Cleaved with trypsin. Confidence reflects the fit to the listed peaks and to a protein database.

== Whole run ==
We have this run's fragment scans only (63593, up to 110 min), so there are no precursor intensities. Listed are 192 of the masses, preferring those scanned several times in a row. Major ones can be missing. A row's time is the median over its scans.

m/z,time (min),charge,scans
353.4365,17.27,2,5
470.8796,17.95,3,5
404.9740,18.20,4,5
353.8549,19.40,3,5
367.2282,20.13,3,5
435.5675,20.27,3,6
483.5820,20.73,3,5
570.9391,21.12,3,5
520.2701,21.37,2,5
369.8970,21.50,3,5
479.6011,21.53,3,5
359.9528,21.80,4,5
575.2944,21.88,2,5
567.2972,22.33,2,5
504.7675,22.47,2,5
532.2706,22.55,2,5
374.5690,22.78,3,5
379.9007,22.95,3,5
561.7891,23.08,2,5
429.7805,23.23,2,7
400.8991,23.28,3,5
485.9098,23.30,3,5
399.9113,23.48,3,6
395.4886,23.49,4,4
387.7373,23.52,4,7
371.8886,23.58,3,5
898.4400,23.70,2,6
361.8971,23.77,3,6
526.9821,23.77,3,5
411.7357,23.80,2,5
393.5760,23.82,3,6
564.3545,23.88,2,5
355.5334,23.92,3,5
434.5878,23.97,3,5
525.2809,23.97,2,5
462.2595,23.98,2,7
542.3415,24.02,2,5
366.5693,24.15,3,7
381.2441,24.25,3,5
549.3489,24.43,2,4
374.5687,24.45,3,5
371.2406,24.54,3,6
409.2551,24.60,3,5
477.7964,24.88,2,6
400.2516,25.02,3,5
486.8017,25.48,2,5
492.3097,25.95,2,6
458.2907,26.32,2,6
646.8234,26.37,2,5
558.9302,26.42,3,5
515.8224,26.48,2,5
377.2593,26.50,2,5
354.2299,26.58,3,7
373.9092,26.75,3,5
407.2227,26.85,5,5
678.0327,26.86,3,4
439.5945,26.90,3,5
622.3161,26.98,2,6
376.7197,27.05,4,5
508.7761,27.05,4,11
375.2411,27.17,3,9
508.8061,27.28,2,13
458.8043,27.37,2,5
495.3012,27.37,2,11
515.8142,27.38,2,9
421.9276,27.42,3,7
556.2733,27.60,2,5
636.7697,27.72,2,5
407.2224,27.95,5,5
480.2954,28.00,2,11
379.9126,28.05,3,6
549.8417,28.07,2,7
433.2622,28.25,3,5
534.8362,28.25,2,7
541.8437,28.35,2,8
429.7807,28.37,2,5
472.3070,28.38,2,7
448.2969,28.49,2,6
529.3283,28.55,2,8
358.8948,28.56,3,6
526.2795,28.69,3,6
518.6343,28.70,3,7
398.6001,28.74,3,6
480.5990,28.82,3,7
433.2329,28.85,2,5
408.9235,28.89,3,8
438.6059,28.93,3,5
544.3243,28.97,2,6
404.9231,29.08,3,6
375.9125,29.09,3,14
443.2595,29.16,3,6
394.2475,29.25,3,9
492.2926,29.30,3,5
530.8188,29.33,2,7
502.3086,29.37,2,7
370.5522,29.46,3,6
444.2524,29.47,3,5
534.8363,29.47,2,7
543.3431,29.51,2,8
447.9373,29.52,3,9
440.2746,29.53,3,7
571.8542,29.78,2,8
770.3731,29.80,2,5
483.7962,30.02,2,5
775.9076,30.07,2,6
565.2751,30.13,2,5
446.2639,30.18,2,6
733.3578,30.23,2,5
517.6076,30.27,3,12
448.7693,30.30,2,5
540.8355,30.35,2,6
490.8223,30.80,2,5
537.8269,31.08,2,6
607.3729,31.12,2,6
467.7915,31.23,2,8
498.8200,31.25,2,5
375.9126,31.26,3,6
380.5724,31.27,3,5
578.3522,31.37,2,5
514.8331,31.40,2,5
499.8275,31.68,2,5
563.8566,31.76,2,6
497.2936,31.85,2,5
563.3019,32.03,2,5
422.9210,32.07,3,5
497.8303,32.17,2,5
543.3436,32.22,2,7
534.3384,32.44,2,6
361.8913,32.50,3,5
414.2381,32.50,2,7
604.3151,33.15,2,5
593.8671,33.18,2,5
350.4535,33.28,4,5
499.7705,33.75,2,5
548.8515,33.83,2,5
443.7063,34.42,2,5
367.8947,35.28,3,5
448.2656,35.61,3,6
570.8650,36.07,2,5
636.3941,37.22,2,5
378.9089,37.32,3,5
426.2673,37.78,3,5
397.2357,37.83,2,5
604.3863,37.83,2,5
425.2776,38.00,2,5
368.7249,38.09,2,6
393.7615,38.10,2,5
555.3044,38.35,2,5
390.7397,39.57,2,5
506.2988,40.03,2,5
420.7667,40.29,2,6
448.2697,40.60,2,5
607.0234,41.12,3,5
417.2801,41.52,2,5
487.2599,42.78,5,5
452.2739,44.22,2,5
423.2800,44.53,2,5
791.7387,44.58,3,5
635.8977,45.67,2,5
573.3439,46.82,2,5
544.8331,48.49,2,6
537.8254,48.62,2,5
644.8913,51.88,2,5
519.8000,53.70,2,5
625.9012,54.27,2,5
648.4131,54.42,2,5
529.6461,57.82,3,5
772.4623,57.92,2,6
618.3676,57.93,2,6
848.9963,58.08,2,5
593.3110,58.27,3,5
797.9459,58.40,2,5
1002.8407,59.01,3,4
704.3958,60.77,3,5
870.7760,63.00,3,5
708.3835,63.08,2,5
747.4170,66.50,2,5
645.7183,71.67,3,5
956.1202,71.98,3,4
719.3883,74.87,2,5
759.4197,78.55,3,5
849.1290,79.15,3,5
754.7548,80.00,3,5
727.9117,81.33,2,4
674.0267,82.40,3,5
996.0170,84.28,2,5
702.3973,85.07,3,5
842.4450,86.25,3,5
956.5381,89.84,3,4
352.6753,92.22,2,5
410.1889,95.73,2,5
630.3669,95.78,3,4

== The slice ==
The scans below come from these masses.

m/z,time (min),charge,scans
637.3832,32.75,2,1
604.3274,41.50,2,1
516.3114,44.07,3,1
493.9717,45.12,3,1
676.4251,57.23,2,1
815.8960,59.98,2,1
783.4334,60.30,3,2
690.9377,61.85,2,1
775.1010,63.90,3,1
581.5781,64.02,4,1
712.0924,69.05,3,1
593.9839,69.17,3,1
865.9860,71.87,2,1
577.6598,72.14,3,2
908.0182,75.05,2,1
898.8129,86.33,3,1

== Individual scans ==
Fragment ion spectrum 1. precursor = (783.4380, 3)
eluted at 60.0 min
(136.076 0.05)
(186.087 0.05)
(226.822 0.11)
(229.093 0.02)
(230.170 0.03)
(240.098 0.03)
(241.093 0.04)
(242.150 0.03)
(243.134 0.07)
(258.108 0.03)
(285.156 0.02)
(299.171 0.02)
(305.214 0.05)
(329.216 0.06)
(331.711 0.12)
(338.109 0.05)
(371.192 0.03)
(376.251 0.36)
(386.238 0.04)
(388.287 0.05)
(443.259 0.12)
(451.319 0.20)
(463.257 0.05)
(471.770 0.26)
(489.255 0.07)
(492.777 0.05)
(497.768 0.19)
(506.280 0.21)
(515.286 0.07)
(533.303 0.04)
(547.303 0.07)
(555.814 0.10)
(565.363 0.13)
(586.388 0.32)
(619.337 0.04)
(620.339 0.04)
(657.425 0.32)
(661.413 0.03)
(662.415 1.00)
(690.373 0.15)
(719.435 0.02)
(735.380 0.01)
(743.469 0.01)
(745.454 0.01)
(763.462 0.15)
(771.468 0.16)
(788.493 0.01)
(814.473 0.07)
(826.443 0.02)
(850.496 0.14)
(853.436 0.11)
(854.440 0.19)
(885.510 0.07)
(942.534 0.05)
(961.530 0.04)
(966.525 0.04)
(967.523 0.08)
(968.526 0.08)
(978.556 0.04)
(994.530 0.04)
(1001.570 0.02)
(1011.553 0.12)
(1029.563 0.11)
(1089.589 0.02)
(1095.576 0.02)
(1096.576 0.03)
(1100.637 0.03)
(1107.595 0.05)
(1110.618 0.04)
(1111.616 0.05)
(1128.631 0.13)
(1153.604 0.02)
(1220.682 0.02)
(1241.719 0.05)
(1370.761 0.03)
Peptide call: [TMTpro]-APLANNGSVLEQSTPNK[TMTpro]
Confidence: very strong
Fragment ions:
  186.087 int(AN)
  229.093 int(NN)
  240.098 int(EQ-H2O)
  243.134 int(LE)
  258.108 int(EQ)
  299.171 int(LAN)
  305.214 whole tag
  331.711 y3++
  371.192 int(LEQ)
  376.251 b1
  451.319 y1
  565.363 y2
  586.388 b3
  657.425 b4
  662.415 y3
  743.469 a5
  745.454 y4-H2O
  763.462 y4
  771.468 b5
  850.496 y5
  885.510 b6
  942.534 b7
  961.530 y6-NH3
  978.556 y6
  1001.570 a8
  1011.553 b8-H2O
  1029.563 b8
  1089.589 y7-H2O
  1100.637 a9
  1107.595 y7
  1110.618 b9-H2O
  1111.616 b9-NH3
  1128.631 b9
  1220.682 y8
  1241.719 b10
  1370.761 b11

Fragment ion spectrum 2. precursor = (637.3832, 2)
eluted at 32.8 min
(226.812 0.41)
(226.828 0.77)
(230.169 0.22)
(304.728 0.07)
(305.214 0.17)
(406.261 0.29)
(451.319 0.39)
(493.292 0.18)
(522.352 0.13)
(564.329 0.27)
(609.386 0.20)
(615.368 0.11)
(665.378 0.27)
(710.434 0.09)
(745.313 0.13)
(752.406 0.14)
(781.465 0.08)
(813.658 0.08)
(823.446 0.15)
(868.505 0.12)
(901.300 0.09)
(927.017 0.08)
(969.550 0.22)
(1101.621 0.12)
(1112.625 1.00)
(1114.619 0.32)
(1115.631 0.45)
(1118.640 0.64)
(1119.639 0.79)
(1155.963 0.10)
Peptide call: [TMTpro]-TSATSAK[TMTpro]
Confidence: very strong
Fragment ions:
  305.214 whole tag
  406.261 b1
  451.319 y1
  493.292 b2
  522.352 y2
  564.329 b3
  609.386 y3
  665.378 b4
  710.434 y4
  752.406 b5
  781.465 y5
  823.446 b6
  868.505 y6

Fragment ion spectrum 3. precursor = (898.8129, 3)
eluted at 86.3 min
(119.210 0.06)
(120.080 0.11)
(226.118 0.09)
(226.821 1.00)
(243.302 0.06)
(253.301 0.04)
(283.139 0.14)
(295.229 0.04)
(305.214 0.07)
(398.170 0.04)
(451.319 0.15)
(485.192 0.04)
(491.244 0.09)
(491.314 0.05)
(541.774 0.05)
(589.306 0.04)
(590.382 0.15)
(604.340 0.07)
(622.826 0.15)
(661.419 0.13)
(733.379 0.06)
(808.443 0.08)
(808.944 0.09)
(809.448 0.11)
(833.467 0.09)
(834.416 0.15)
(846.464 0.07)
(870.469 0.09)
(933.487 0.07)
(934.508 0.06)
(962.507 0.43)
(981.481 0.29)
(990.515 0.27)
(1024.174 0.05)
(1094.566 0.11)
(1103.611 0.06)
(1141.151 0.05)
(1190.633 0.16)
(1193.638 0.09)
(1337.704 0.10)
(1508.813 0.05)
Peptide call: [TMTpro]-SVVAGDEPQGLFSLGSLESTAAVR
Confidence: very strong
Fragment ions:
  120.080 Imm-F
  283.139 int(PQG)
  305.214 whole tag
  491.314 b2
  590.382 b3
  604.340 y6
  661.419 b4
  733.379 y7
  833.467 b6
  846.464 y8
  934.508 a7
  962.507 b7
  990.515 y10
  1103.611 y11
  1190.633 y12
  1337.704 y13

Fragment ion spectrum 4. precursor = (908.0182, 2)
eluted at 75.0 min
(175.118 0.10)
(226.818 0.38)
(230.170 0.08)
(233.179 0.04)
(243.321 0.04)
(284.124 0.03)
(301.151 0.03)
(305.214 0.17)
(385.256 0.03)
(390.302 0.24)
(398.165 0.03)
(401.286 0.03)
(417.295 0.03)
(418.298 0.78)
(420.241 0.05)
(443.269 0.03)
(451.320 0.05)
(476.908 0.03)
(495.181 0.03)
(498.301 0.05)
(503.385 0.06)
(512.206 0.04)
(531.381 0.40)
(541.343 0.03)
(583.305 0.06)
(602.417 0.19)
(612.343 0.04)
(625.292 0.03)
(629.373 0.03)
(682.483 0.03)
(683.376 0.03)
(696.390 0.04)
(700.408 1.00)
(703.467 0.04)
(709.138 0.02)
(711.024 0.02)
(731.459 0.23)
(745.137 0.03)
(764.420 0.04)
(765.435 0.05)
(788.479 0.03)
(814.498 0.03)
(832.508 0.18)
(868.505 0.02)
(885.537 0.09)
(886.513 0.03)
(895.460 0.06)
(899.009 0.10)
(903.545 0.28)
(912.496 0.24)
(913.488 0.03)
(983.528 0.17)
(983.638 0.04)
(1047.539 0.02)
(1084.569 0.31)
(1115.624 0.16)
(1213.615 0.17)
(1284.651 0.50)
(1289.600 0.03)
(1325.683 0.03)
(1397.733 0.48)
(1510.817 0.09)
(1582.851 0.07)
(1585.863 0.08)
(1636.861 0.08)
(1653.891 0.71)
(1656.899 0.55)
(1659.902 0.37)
Peptide call: [TMTpro]-LIAETAPDANNLLR
Confidence: very strong
Fragment ions:
  175.118 y1
  284.124 int(APD)
  305.214 whole tag
  390.302 a1
  398.165 int(PDAN)
  401.286 y3
  418.298 b1
  498.301 y4-NH3
  503.385 a2
  512.206 int(PDANN)
  531.381 b2
  602.417 b3
  612.343 y5-NH3
  625.292 int(PDANNL)
  629.373 y5
  683.376 y6-NH3
  700.408 y6
  703.467 a4
  731.459 b4
  814.498 b5-H2O
  832.508 b5
  885.537 b6-H2O
  895.460 y8-NH3
  899.009 p-H2O++
  903.545 b6
  983.528 y9
  1084.569 y10
  1115.624 b8
  1213.615 y11
  1284.651 y12
  1397.733 y13
  1510.817 b12-NH3

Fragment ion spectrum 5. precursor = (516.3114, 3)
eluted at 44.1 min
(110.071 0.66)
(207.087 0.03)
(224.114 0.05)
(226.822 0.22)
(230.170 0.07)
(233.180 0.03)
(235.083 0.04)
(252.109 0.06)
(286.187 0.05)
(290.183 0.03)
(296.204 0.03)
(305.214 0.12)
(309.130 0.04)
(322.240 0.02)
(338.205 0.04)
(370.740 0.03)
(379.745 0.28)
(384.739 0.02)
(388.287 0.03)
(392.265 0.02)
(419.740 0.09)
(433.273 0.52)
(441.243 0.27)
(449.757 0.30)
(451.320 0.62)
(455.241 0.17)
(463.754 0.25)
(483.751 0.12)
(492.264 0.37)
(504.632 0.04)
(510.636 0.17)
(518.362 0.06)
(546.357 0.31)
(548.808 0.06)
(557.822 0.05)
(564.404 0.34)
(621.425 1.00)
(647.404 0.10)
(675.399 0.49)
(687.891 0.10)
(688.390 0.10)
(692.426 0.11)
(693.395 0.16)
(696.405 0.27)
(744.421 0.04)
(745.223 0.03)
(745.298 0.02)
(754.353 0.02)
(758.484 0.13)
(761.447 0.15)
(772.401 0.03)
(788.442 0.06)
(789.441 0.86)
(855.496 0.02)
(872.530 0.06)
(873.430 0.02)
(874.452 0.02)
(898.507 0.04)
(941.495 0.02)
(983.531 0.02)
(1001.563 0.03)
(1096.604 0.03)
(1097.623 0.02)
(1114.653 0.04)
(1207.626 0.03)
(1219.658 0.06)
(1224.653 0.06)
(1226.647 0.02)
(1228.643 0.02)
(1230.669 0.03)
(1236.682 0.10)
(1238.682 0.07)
Peptide call: [TMTpro]-QLENHGLK[TMTpro]
Confidence: very strong
Fragment ions:
  110.071 Imm-H
  224.114 int(NH-CO)
  252.109 int(NH)
  305.214 whole tag
  309.130 int(NHG)
  379.745 y4++
  433.273 b1
  451.320 y1
  455.241 b5-NH3++
  463.754 b5++
  483.751 b6-NH3++
  492.264 b6++
  510.636 p-NH3+++
  518.362 a2
  546.357 b2
  548.808 b7++
  564.404 y2
  621.425 y3
  647.404 a3
  675.399 b3
  758.484 y4
  761.447 a4
  789.441 b4
  855.496 y5-NH3
  872.530 y5
  983.531 b6
  1001.563 y6
  1096.604 b7
  1097.623 y7-NH3
  1114.653 y7

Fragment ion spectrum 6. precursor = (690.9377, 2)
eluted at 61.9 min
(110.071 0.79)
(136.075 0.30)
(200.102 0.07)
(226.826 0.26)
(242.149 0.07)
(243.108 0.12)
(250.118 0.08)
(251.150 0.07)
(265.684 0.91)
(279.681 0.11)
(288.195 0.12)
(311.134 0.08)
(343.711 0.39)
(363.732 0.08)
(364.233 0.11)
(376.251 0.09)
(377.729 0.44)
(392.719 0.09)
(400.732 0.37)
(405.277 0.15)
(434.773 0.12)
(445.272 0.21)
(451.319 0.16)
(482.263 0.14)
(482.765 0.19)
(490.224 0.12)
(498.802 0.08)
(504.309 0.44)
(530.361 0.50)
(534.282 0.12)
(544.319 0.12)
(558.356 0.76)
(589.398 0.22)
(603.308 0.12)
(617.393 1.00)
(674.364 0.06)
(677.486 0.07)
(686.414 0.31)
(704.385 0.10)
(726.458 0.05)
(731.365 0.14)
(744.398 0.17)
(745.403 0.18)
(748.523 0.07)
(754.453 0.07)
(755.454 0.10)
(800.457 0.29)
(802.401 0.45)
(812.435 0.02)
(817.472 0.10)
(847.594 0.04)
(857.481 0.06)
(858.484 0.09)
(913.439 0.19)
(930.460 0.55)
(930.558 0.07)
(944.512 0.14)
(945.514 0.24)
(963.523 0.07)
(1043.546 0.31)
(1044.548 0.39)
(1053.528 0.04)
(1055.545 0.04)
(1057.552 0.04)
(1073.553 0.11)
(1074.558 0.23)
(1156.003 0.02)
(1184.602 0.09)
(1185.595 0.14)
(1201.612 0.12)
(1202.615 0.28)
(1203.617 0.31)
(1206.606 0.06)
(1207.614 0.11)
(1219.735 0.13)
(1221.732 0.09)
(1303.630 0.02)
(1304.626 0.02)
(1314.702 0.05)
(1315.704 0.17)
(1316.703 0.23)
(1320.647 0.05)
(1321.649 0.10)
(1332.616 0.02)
Peptide call: [TMTpro]-NDVALIK[TMTpro]
Confidence: strong
Fragment ions:
  451.319 y1
  534.282 b2
  677.486 y3
  704.385 b4
  748.523 y4
  817.472 b5
  847.594 y5
  930.558 b6
Looks chimeric with: [TMTpro]-AAGLHLQESIAEQGALR/3 at m/z 690.05, with b3 504.309, y5 544.319, b4 617.393, y7 744.398, b5 754.453, y8 857.481, y9 944.512, y10 1073.553, y11 1201.612, y12 1314.702

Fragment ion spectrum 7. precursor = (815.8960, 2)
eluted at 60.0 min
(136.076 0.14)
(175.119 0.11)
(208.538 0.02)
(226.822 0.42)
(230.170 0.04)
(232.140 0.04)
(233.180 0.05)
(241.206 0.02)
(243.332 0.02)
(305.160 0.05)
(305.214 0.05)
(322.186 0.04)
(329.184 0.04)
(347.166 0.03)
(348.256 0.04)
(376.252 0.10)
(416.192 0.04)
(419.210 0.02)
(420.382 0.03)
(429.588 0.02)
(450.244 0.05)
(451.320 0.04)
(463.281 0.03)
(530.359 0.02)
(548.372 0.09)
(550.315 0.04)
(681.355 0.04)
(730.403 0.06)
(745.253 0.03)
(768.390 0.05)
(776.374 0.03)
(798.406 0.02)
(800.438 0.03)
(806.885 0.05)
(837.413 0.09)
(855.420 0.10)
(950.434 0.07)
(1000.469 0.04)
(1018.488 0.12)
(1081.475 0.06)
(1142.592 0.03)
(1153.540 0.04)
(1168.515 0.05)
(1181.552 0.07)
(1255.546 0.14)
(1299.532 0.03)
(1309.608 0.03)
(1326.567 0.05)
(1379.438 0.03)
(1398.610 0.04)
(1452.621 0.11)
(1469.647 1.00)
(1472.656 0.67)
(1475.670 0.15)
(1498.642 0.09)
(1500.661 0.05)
Peptide call: [TMTpro]-ASSMSSYYQFR
Confidence: very strong
Fragment ions:
  136.076 Imm-Y
  175.119 y1
  305.160 y2-NH3
  305.214 whole tag
  322.186 y2
  348.256 a1
  376.252 b1
  450.244 y3
  463.281 b2
  550.315 b3
  681.355 b4
  768.390 b5
  776.374 y5
  806.885 p-H2O++
  837.413 b6-H2O
  855.420 b6
  950.434 y7
  1000.469 b7-H2O
  1018.488 b7
  1081.475 y8
  1168.515 y9
  1181.552 b8
  1255.546 y10
  1309.608 b9

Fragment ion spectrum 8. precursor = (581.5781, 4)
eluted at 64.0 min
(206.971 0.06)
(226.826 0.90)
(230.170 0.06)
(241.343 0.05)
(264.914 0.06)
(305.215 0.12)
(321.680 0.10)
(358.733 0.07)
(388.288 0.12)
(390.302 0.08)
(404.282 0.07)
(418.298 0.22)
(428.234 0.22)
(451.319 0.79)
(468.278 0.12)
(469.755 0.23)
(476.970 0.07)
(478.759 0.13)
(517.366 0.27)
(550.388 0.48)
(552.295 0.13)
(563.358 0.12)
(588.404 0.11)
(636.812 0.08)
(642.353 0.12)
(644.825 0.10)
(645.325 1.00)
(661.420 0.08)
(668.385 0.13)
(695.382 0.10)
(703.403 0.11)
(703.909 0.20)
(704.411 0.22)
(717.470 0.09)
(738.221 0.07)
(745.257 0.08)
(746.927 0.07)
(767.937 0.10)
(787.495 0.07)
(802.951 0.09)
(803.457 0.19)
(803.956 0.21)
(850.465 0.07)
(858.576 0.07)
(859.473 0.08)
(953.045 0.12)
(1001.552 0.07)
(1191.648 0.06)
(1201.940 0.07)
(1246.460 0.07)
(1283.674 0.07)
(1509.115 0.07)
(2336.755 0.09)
Peptide call: [TMTpro]-AEHVNTFADVQGSIVK[TMTpro]
Confidence: strong
Fragment ions:
  305.215 whole tag
  321.680 b3++
  428.234 b5++
  451.319 y1
  469.755 b6-H2O++
  478.759 b6++
  550.388 y2
  552.295 b7++
  636.812 b9-NH3++
  642.353 b3
  645.325 b9++

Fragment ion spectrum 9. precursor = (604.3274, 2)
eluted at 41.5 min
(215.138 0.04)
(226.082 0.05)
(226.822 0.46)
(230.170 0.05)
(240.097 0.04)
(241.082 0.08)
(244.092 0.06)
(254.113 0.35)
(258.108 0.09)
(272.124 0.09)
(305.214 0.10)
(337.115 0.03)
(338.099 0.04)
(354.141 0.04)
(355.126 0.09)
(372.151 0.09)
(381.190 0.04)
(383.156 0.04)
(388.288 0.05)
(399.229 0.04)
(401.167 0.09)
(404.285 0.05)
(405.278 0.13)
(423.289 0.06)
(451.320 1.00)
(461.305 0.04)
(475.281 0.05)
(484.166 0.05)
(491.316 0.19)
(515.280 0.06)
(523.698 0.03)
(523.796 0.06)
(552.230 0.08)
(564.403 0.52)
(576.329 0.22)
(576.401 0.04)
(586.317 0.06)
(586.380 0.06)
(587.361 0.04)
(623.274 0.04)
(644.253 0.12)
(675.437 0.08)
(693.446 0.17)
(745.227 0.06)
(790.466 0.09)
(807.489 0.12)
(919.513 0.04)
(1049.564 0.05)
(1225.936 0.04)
Peptide call: [Acetyl]-TQENEIK[TMTpro]
Confidence: very strong
Fragment ions:
  226.082 int(EN-H2O)
  240.097 int(QE-H2O)
  244.092 int(EN)
  254.113 b2-H2O
  258.108 int(QE)
  272.124 b2
  305.214 whole tag
  354.141 int(QEN-H2O)
  372.151 int(QEN)
  383.156 b3-H2O
  401.167 b3
  451.320 y1
  523.796 y6-H2O++
  564.403 y2
  644.253 b5
  675.437 y3-H2O
  693.446 y3
  790.466 y4-NH3
  807.489 y4
  919.513 y5-NH3

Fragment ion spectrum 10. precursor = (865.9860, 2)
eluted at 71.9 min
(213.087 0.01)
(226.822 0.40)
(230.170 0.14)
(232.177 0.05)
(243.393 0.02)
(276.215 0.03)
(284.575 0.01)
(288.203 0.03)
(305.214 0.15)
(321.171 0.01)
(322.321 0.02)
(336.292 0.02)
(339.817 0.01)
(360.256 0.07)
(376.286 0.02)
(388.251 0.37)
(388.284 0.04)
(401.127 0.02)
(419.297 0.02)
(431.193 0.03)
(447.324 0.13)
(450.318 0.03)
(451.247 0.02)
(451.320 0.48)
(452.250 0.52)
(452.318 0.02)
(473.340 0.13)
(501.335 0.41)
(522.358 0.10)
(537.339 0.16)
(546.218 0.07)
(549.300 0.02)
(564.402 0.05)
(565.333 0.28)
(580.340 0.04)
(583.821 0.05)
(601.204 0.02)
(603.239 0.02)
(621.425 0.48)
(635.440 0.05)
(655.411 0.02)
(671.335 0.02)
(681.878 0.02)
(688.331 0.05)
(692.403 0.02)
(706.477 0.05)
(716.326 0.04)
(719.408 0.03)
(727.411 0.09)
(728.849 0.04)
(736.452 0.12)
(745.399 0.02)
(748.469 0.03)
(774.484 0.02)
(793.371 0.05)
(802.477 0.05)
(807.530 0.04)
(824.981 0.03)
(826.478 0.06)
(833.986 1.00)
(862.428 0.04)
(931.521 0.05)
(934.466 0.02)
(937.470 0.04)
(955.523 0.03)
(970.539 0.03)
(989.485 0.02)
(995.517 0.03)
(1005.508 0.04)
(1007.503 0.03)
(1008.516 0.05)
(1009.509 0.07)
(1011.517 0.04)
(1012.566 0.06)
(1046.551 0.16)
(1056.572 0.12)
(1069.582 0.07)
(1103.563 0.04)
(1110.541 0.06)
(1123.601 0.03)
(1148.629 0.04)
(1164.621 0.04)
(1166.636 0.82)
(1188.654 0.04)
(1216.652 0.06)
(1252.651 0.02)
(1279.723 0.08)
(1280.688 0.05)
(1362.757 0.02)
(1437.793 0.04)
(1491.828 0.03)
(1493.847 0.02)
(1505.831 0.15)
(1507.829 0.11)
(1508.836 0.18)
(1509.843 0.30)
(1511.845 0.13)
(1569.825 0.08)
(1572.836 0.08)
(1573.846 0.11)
Peptide call: [TMTpro]-M[Oxidation]IPGFEDGIK[TMTpro]
Confidence: very strong
Fragment ions:
  305.214 whole tag
  431.193 int(PGFE)
  451.320 y1
  452.250 b1
  501.335 b2-CH4SO
  537.339 a2
  546.218 int(PGFED)
  564.402 y2
  565.333 b2
  583.821 y8++
  603.239 int(PGFEDG)
  621.425 y3
  655.411 b4-CH4SO
  719.408 b4
  736.452 y4
  802.477 b5-CH4SO
  833.986 p-CH4SO++
  931.521 b6-CH4SO
  995.517 b6
  1012.566 y6
  1046.551 b7-CH4SO
  1069.582 y7
  1103.563 b8-CH4SO
  1110.541 b7
  1148.629 y8-H2O
  1166.636 y8
  1216.652 b9-CH4SO
  1279.723 y9

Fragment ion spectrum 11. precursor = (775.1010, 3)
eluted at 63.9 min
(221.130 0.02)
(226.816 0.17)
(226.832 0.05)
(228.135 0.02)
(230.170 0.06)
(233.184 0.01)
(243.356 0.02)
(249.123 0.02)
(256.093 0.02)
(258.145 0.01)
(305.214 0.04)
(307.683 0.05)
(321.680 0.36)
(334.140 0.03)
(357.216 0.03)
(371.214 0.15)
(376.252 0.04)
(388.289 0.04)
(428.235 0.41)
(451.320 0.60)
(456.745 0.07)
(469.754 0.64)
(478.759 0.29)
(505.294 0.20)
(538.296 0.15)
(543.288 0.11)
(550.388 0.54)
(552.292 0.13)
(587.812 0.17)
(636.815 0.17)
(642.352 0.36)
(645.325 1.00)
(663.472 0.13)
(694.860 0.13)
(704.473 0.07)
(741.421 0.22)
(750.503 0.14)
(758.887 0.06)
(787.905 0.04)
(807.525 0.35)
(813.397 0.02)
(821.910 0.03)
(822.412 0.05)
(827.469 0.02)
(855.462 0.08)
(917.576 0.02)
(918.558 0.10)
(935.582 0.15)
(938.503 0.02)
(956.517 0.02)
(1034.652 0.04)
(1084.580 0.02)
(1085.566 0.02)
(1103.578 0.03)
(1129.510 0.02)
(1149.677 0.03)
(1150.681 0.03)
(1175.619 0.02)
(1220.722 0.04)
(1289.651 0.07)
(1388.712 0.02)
The same neutral mass as scan 8, at another charge and at about the same time. Shared peaks include that scan's b3, b3++, b5++, b6++, b7++, b9++, y1 and y2.
Peptide call: [TMTpro]-AEHVNTFADVQGSIVK[TMTpro]
Confidence: very strong
Fragment ions:
  221.130 int(TF-CO)
  228.135 int(VQ)
  249.123 int(TF)
  258.145 int(GSI)
  305.214 whole tag
  321.680 b3++
  334.140 int(FAD)
  357.216 int(GSIV)
  371.214 b4++
  376.252 b1
  428.235 b5++
  451.320 y1
  469.754 b6-H2O++
  478.759 b6++
  505.294 b2
  543.288 b7-H2O++
  550.388 y2
  552.292 b7++
  587.812 b8++
  636.815 b9-NH3++
  642.352 b3
  645.325 b9++
  663.472 y3
  694.860 b10++
  741.421 b4
  750.503 y4
  758.887 b11++
  807.525 y5
  821.910 b13-H2O++
  822.412 b13-H2O++ M+1
  827.469 a5
  855.462 b5
  917.576 y6-H2O
  918.558 y6-NH3
  935.582 y6
  938.503 b6-H2O
  956.517 b6
  1034.652 y7
  1085.566 b7-H2O
  1103.578 b7
  1149.677 y8
  1150.681 y8 M+1
  1220.722 y9
  1289.651 b9
  1388.712 b10

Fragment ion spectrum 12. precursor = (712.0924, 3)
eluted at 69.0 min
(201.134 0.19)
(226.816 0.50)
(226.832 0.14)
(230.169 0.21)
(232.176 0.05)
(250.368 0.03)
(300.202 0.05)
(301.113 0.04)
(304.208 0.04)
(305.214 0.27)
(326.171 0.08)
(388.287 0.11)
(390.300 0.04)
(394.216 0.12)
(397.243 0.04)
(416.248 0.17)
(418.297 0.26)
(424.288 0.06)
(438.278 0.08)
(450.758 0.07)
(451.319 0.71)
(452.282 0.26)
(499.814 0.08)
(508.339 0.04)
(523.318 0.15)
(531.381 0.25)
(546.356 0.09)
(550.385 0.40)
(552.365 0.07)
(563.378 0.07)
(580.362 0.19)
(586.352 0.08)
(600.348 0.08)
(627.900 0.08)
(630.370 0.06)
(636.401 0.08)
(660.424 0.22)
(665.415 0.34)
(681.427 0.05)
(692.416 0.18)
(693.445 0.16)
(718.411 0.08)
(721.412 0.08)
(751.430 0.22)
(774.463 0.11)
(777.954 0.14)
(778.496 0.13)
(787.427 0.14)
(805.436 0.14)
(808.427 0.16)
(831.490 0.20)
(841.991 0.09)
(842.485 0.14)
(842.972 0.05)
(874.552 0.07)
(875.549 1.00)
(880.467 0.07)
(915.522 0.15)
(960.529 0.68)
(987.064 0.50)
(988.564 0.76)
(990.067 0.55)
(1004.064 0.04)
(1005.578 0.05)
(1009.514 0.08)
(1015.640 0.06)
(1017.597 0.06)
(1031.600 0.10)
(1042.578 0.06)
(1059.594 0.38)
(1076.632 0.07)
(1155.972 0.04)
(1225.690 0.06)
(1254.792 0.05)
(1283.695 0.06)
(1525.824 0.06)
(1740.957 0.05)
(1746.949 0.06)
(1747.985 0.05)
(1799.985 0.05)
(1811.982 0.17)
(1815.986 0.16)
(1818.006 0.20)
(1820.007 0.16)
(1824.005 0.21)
Peptide call: [TMTpro]-FAIDQ[Deamidated]EK[TMTpro]LEK[TMTpro]
Confidence: very strong
Fragment ions:
  305.214 whole tag
  424.288 a1
  451.319 y1
  452.282 b1
  523.318 b2
  563.378 y4++
  580.362 y2
  627.900 y5++
  636.401 b3
  692.416 y6++
  693.445 y3
  721.412 b7++
  751.430 b4
  777.954 b8++
  841.991 y9++
  842.485 y9++ M+1
  880.467 b5
  1009.514 b6
  1254.792 y5

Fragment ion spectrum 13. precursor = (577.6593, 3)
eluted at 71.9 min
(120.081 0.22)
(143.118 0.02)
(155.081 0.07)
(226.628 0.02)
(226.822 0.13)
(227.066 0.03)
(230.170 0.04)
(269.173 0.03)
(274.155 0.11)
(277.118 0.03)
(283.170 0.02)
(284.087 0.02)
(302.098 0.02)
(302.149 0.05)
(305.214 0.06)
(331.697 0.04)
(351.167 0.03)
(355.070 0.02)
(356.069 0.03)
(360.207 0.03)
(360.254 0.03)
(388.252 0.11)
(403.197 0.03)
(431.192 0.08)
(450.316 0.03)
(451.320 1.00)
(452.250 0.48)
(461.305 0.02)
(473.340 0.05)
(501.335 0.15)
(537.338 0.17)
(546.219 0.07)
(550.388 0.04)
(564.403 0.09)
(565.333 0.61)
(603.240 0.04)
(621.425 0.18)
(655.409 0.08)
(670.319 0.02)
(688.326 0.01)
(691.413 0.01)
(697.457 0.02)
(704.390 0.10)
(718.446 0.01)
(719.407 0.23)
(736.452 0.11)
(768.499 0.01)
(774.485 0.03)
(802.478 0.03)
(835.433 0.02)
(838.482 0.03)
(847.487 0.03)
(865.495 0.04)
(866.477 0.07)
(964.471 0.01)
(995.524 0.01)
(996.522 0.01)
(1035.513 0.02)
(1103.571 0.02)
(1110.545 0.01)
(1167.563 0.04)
Same neutral mass as scan 10, at another charge and at about the same time. The peaks in common include that scan's b2, b4, b6, b7, y1, y2, y3 and y4.
Peptide call: [TMTpro]-M[Oxidation]IPGFEDGIK[TMTpro]
Confidence: very strong
Fragment ions:
  120.081 Imm-F
  155.081 int(PG)
  277.118 int(FE)
  284.087 int(EDG-H2O)
  302.098 int(EDG)
  302.149 int(PGF)
  305.214 whole tag
  431.192 int(PGFE)
  451.320 y1
  452.250 b1
  501.335 b2-CH4SO
  537.338 a2
  546.219 int(PGFED)
  564.403 y2
  565.333 b2
  603.240 int(PGFEDG)
  621.425 y3
  655.409 b4-CH4SO
  691.413 a4
  718.446 y4-H2O
  719.407 b4
  736.452 y4
  802.478 b5-CH4SO
  838.482 a5
  847.487 y5-H2O
  865.495 y5
  866.477 b5
  995.524 b6
  996.522 b6 M+1
  1103.571 b8-CH4SO
  1110.545 b7
  1167.563 b8

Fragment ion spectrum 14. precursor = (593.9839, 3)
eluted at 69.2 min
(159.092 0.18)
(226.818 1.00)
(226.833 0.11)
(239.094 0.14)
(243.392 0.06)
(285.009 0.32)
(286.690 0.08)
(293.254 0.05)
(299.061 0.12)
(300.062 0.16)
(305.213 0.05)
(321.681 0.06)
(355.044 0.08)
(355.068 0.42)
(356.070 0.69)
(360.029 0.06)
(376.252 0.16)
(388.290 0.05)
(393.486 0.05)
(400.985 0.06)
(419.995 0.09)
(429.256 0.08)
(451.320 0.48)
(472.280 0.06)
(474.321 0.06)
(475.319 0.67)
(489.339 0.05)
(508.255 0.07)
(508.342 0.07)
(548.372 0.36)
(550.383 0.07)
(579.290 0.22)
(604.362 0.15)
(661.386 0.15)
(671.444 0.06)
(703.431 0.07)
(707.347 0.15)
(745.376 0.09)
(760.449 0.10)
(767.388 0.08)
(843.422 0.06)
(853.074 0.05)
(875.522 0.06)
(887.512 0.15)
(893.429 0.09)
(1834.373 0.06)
Peptide call: [TMTpro]-AVPVSEWQATMTR
Confidence: very strong
Fragment ions:
  159.092 Imm-W
  305.213 whole tag
  376.252 b1
  475.319 b2
  508.255 y4
  579.290 y5
  671.444 b4
  707.347 y6
  887.512 b6
  893.429 y7

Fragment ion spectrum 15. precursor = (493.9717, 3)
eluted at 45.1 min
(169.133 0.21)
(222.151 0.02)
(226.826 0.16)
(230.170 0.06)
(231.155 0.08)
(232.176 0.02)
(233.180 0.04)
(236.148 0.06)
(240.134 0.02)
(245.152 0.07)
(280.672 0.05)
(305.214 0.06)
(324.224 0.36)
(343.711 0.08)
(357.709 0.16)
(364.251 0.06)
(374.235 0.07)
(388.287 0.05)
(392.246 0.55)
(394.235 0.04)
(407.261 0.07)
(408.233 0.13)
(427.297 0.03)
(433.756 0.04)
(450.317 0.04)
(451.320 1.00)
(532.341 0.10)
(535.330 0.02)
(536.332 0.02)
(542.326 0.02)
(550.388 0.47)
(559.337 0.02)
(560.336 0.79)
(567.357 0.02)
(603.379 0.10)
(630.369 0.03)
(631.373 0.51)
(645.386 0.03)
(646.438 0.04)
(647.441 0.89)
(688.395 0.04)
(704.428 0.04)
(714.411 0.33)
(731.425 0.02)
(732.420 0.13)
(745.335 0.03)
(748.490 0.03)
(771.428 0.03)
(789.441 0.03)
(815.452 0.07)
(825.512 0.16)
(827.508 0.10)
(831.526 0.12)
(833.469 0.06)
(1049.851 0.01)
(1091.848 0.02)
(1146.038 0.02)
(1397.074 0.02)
Peptide call: [TMTpro]-SPAATTPVK[TMTpro]
Confidence: very strong
Fragment ions:
  240.134 int(PAA)
  305.214 whole tag
  324.224 y3++
  364.251 a1
  392.246 b1
  451.320 y1
  532.341 a3
  542.326 b3-H2O
  550.388 y2
  560.336 b3
  603.379 a4
  631.373 b4
  647.441 y3
  704.428 a5
  714.411 b5-H2O
  732.420 b5
  748.490 y4
  815.452 b6-H2O
  831.526 y5-H2O
  833.469 b6

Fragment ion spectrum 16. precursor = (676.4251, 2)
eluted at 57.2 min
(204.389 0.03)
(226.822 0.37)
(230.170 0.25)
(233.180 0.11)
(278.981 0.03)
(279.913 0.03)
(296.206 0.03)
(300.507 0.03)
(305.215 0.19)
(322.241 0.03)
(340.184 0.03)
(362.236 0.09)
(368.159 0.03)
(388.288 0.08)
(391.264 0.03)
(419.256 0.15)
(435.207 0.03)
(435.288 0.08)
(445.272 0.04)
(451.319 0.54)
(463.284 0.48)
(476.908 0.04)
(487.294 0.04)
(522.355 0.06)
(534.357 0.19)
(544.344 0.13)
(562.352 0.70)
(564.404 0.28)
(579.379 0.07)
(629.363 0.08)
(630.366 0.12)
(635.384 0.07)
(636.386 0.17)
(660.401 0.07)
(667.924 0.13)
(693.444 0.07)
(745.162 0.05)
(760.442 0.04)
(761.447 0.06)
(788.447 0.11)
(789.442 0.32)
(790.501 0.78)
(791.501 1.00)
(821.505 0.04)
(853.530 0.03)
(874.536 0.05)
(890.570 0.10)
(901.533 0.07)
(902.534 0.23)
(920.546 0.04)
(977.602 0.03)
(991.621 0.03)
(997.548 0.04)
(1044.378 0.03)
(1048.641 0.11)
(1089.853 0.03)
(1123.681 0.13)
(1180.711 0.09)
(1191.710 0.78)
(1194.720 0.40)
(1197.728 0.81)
Peptide call: [TMTpro]-GTVPELK[TMTpro]
Confidence: very strong
Fragment ions:
  305.215 whole tag
  340.184 int(PEL)
  362.236 b1
  435.288 a2
  445.272 b2-H2O
  451.319 y1
  463.284 b2
  487.294 y6-NH3++
  534.357 a3
  544.344 b3-H2O
  562.352 b3
  564.404 y2
  693.444 y3
  788.447 b5
  790.501 y4
  901.533 b6

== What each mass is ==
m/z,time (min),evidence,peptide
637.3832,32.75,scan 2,[TMTpro]-TSATSAK[TMTpro]
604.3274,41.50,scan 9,[Acetyl]-TQENEIK[TMTpro]
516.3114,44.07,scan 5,[TMTpro]-QLENHGLK[TMTpro]
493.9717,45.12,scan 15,[TMTpro]-SPAATTPVK[TMTpro]
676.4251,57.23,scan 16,[TMTpro]-GTVPELK[TMTpro]
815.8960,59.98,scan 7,[TMTpro]-ASSMSSYYQFR
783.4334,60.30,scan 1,[TMTpro]-APLANNGSVLEQSTPNK[TMTpro]
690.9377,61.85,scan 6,[TMTpro]-NDVALIK[TMTpro]
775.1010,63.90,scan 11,[TMTpro]-AEHVNTFADVQGSIVK[TMTpro]
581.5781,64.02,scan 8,[TMTpro]-AEHVNTFADVQGSIVK[TMTpro]
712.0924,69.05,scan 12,[TMTpro]-FAIDQ[Deamidated]EK[TMTpro]LEK[TMTpro]
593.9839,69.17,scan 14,[TMTpro]-AVPVSEWQATMTR
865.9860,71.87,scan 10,[TMTpro]-M[Oxidation]IPGFEDGIK[TMTpro]
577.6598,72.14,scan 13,[TMTpro]-M[Oxidation]IPGFEDGIK[TMTpro]
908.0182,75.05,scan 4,[TMTpro]-LIAETAPDANNLLR
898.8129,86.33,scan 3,[TMTpro]-SVVAGDEPQGLFSLGSLESTAAVR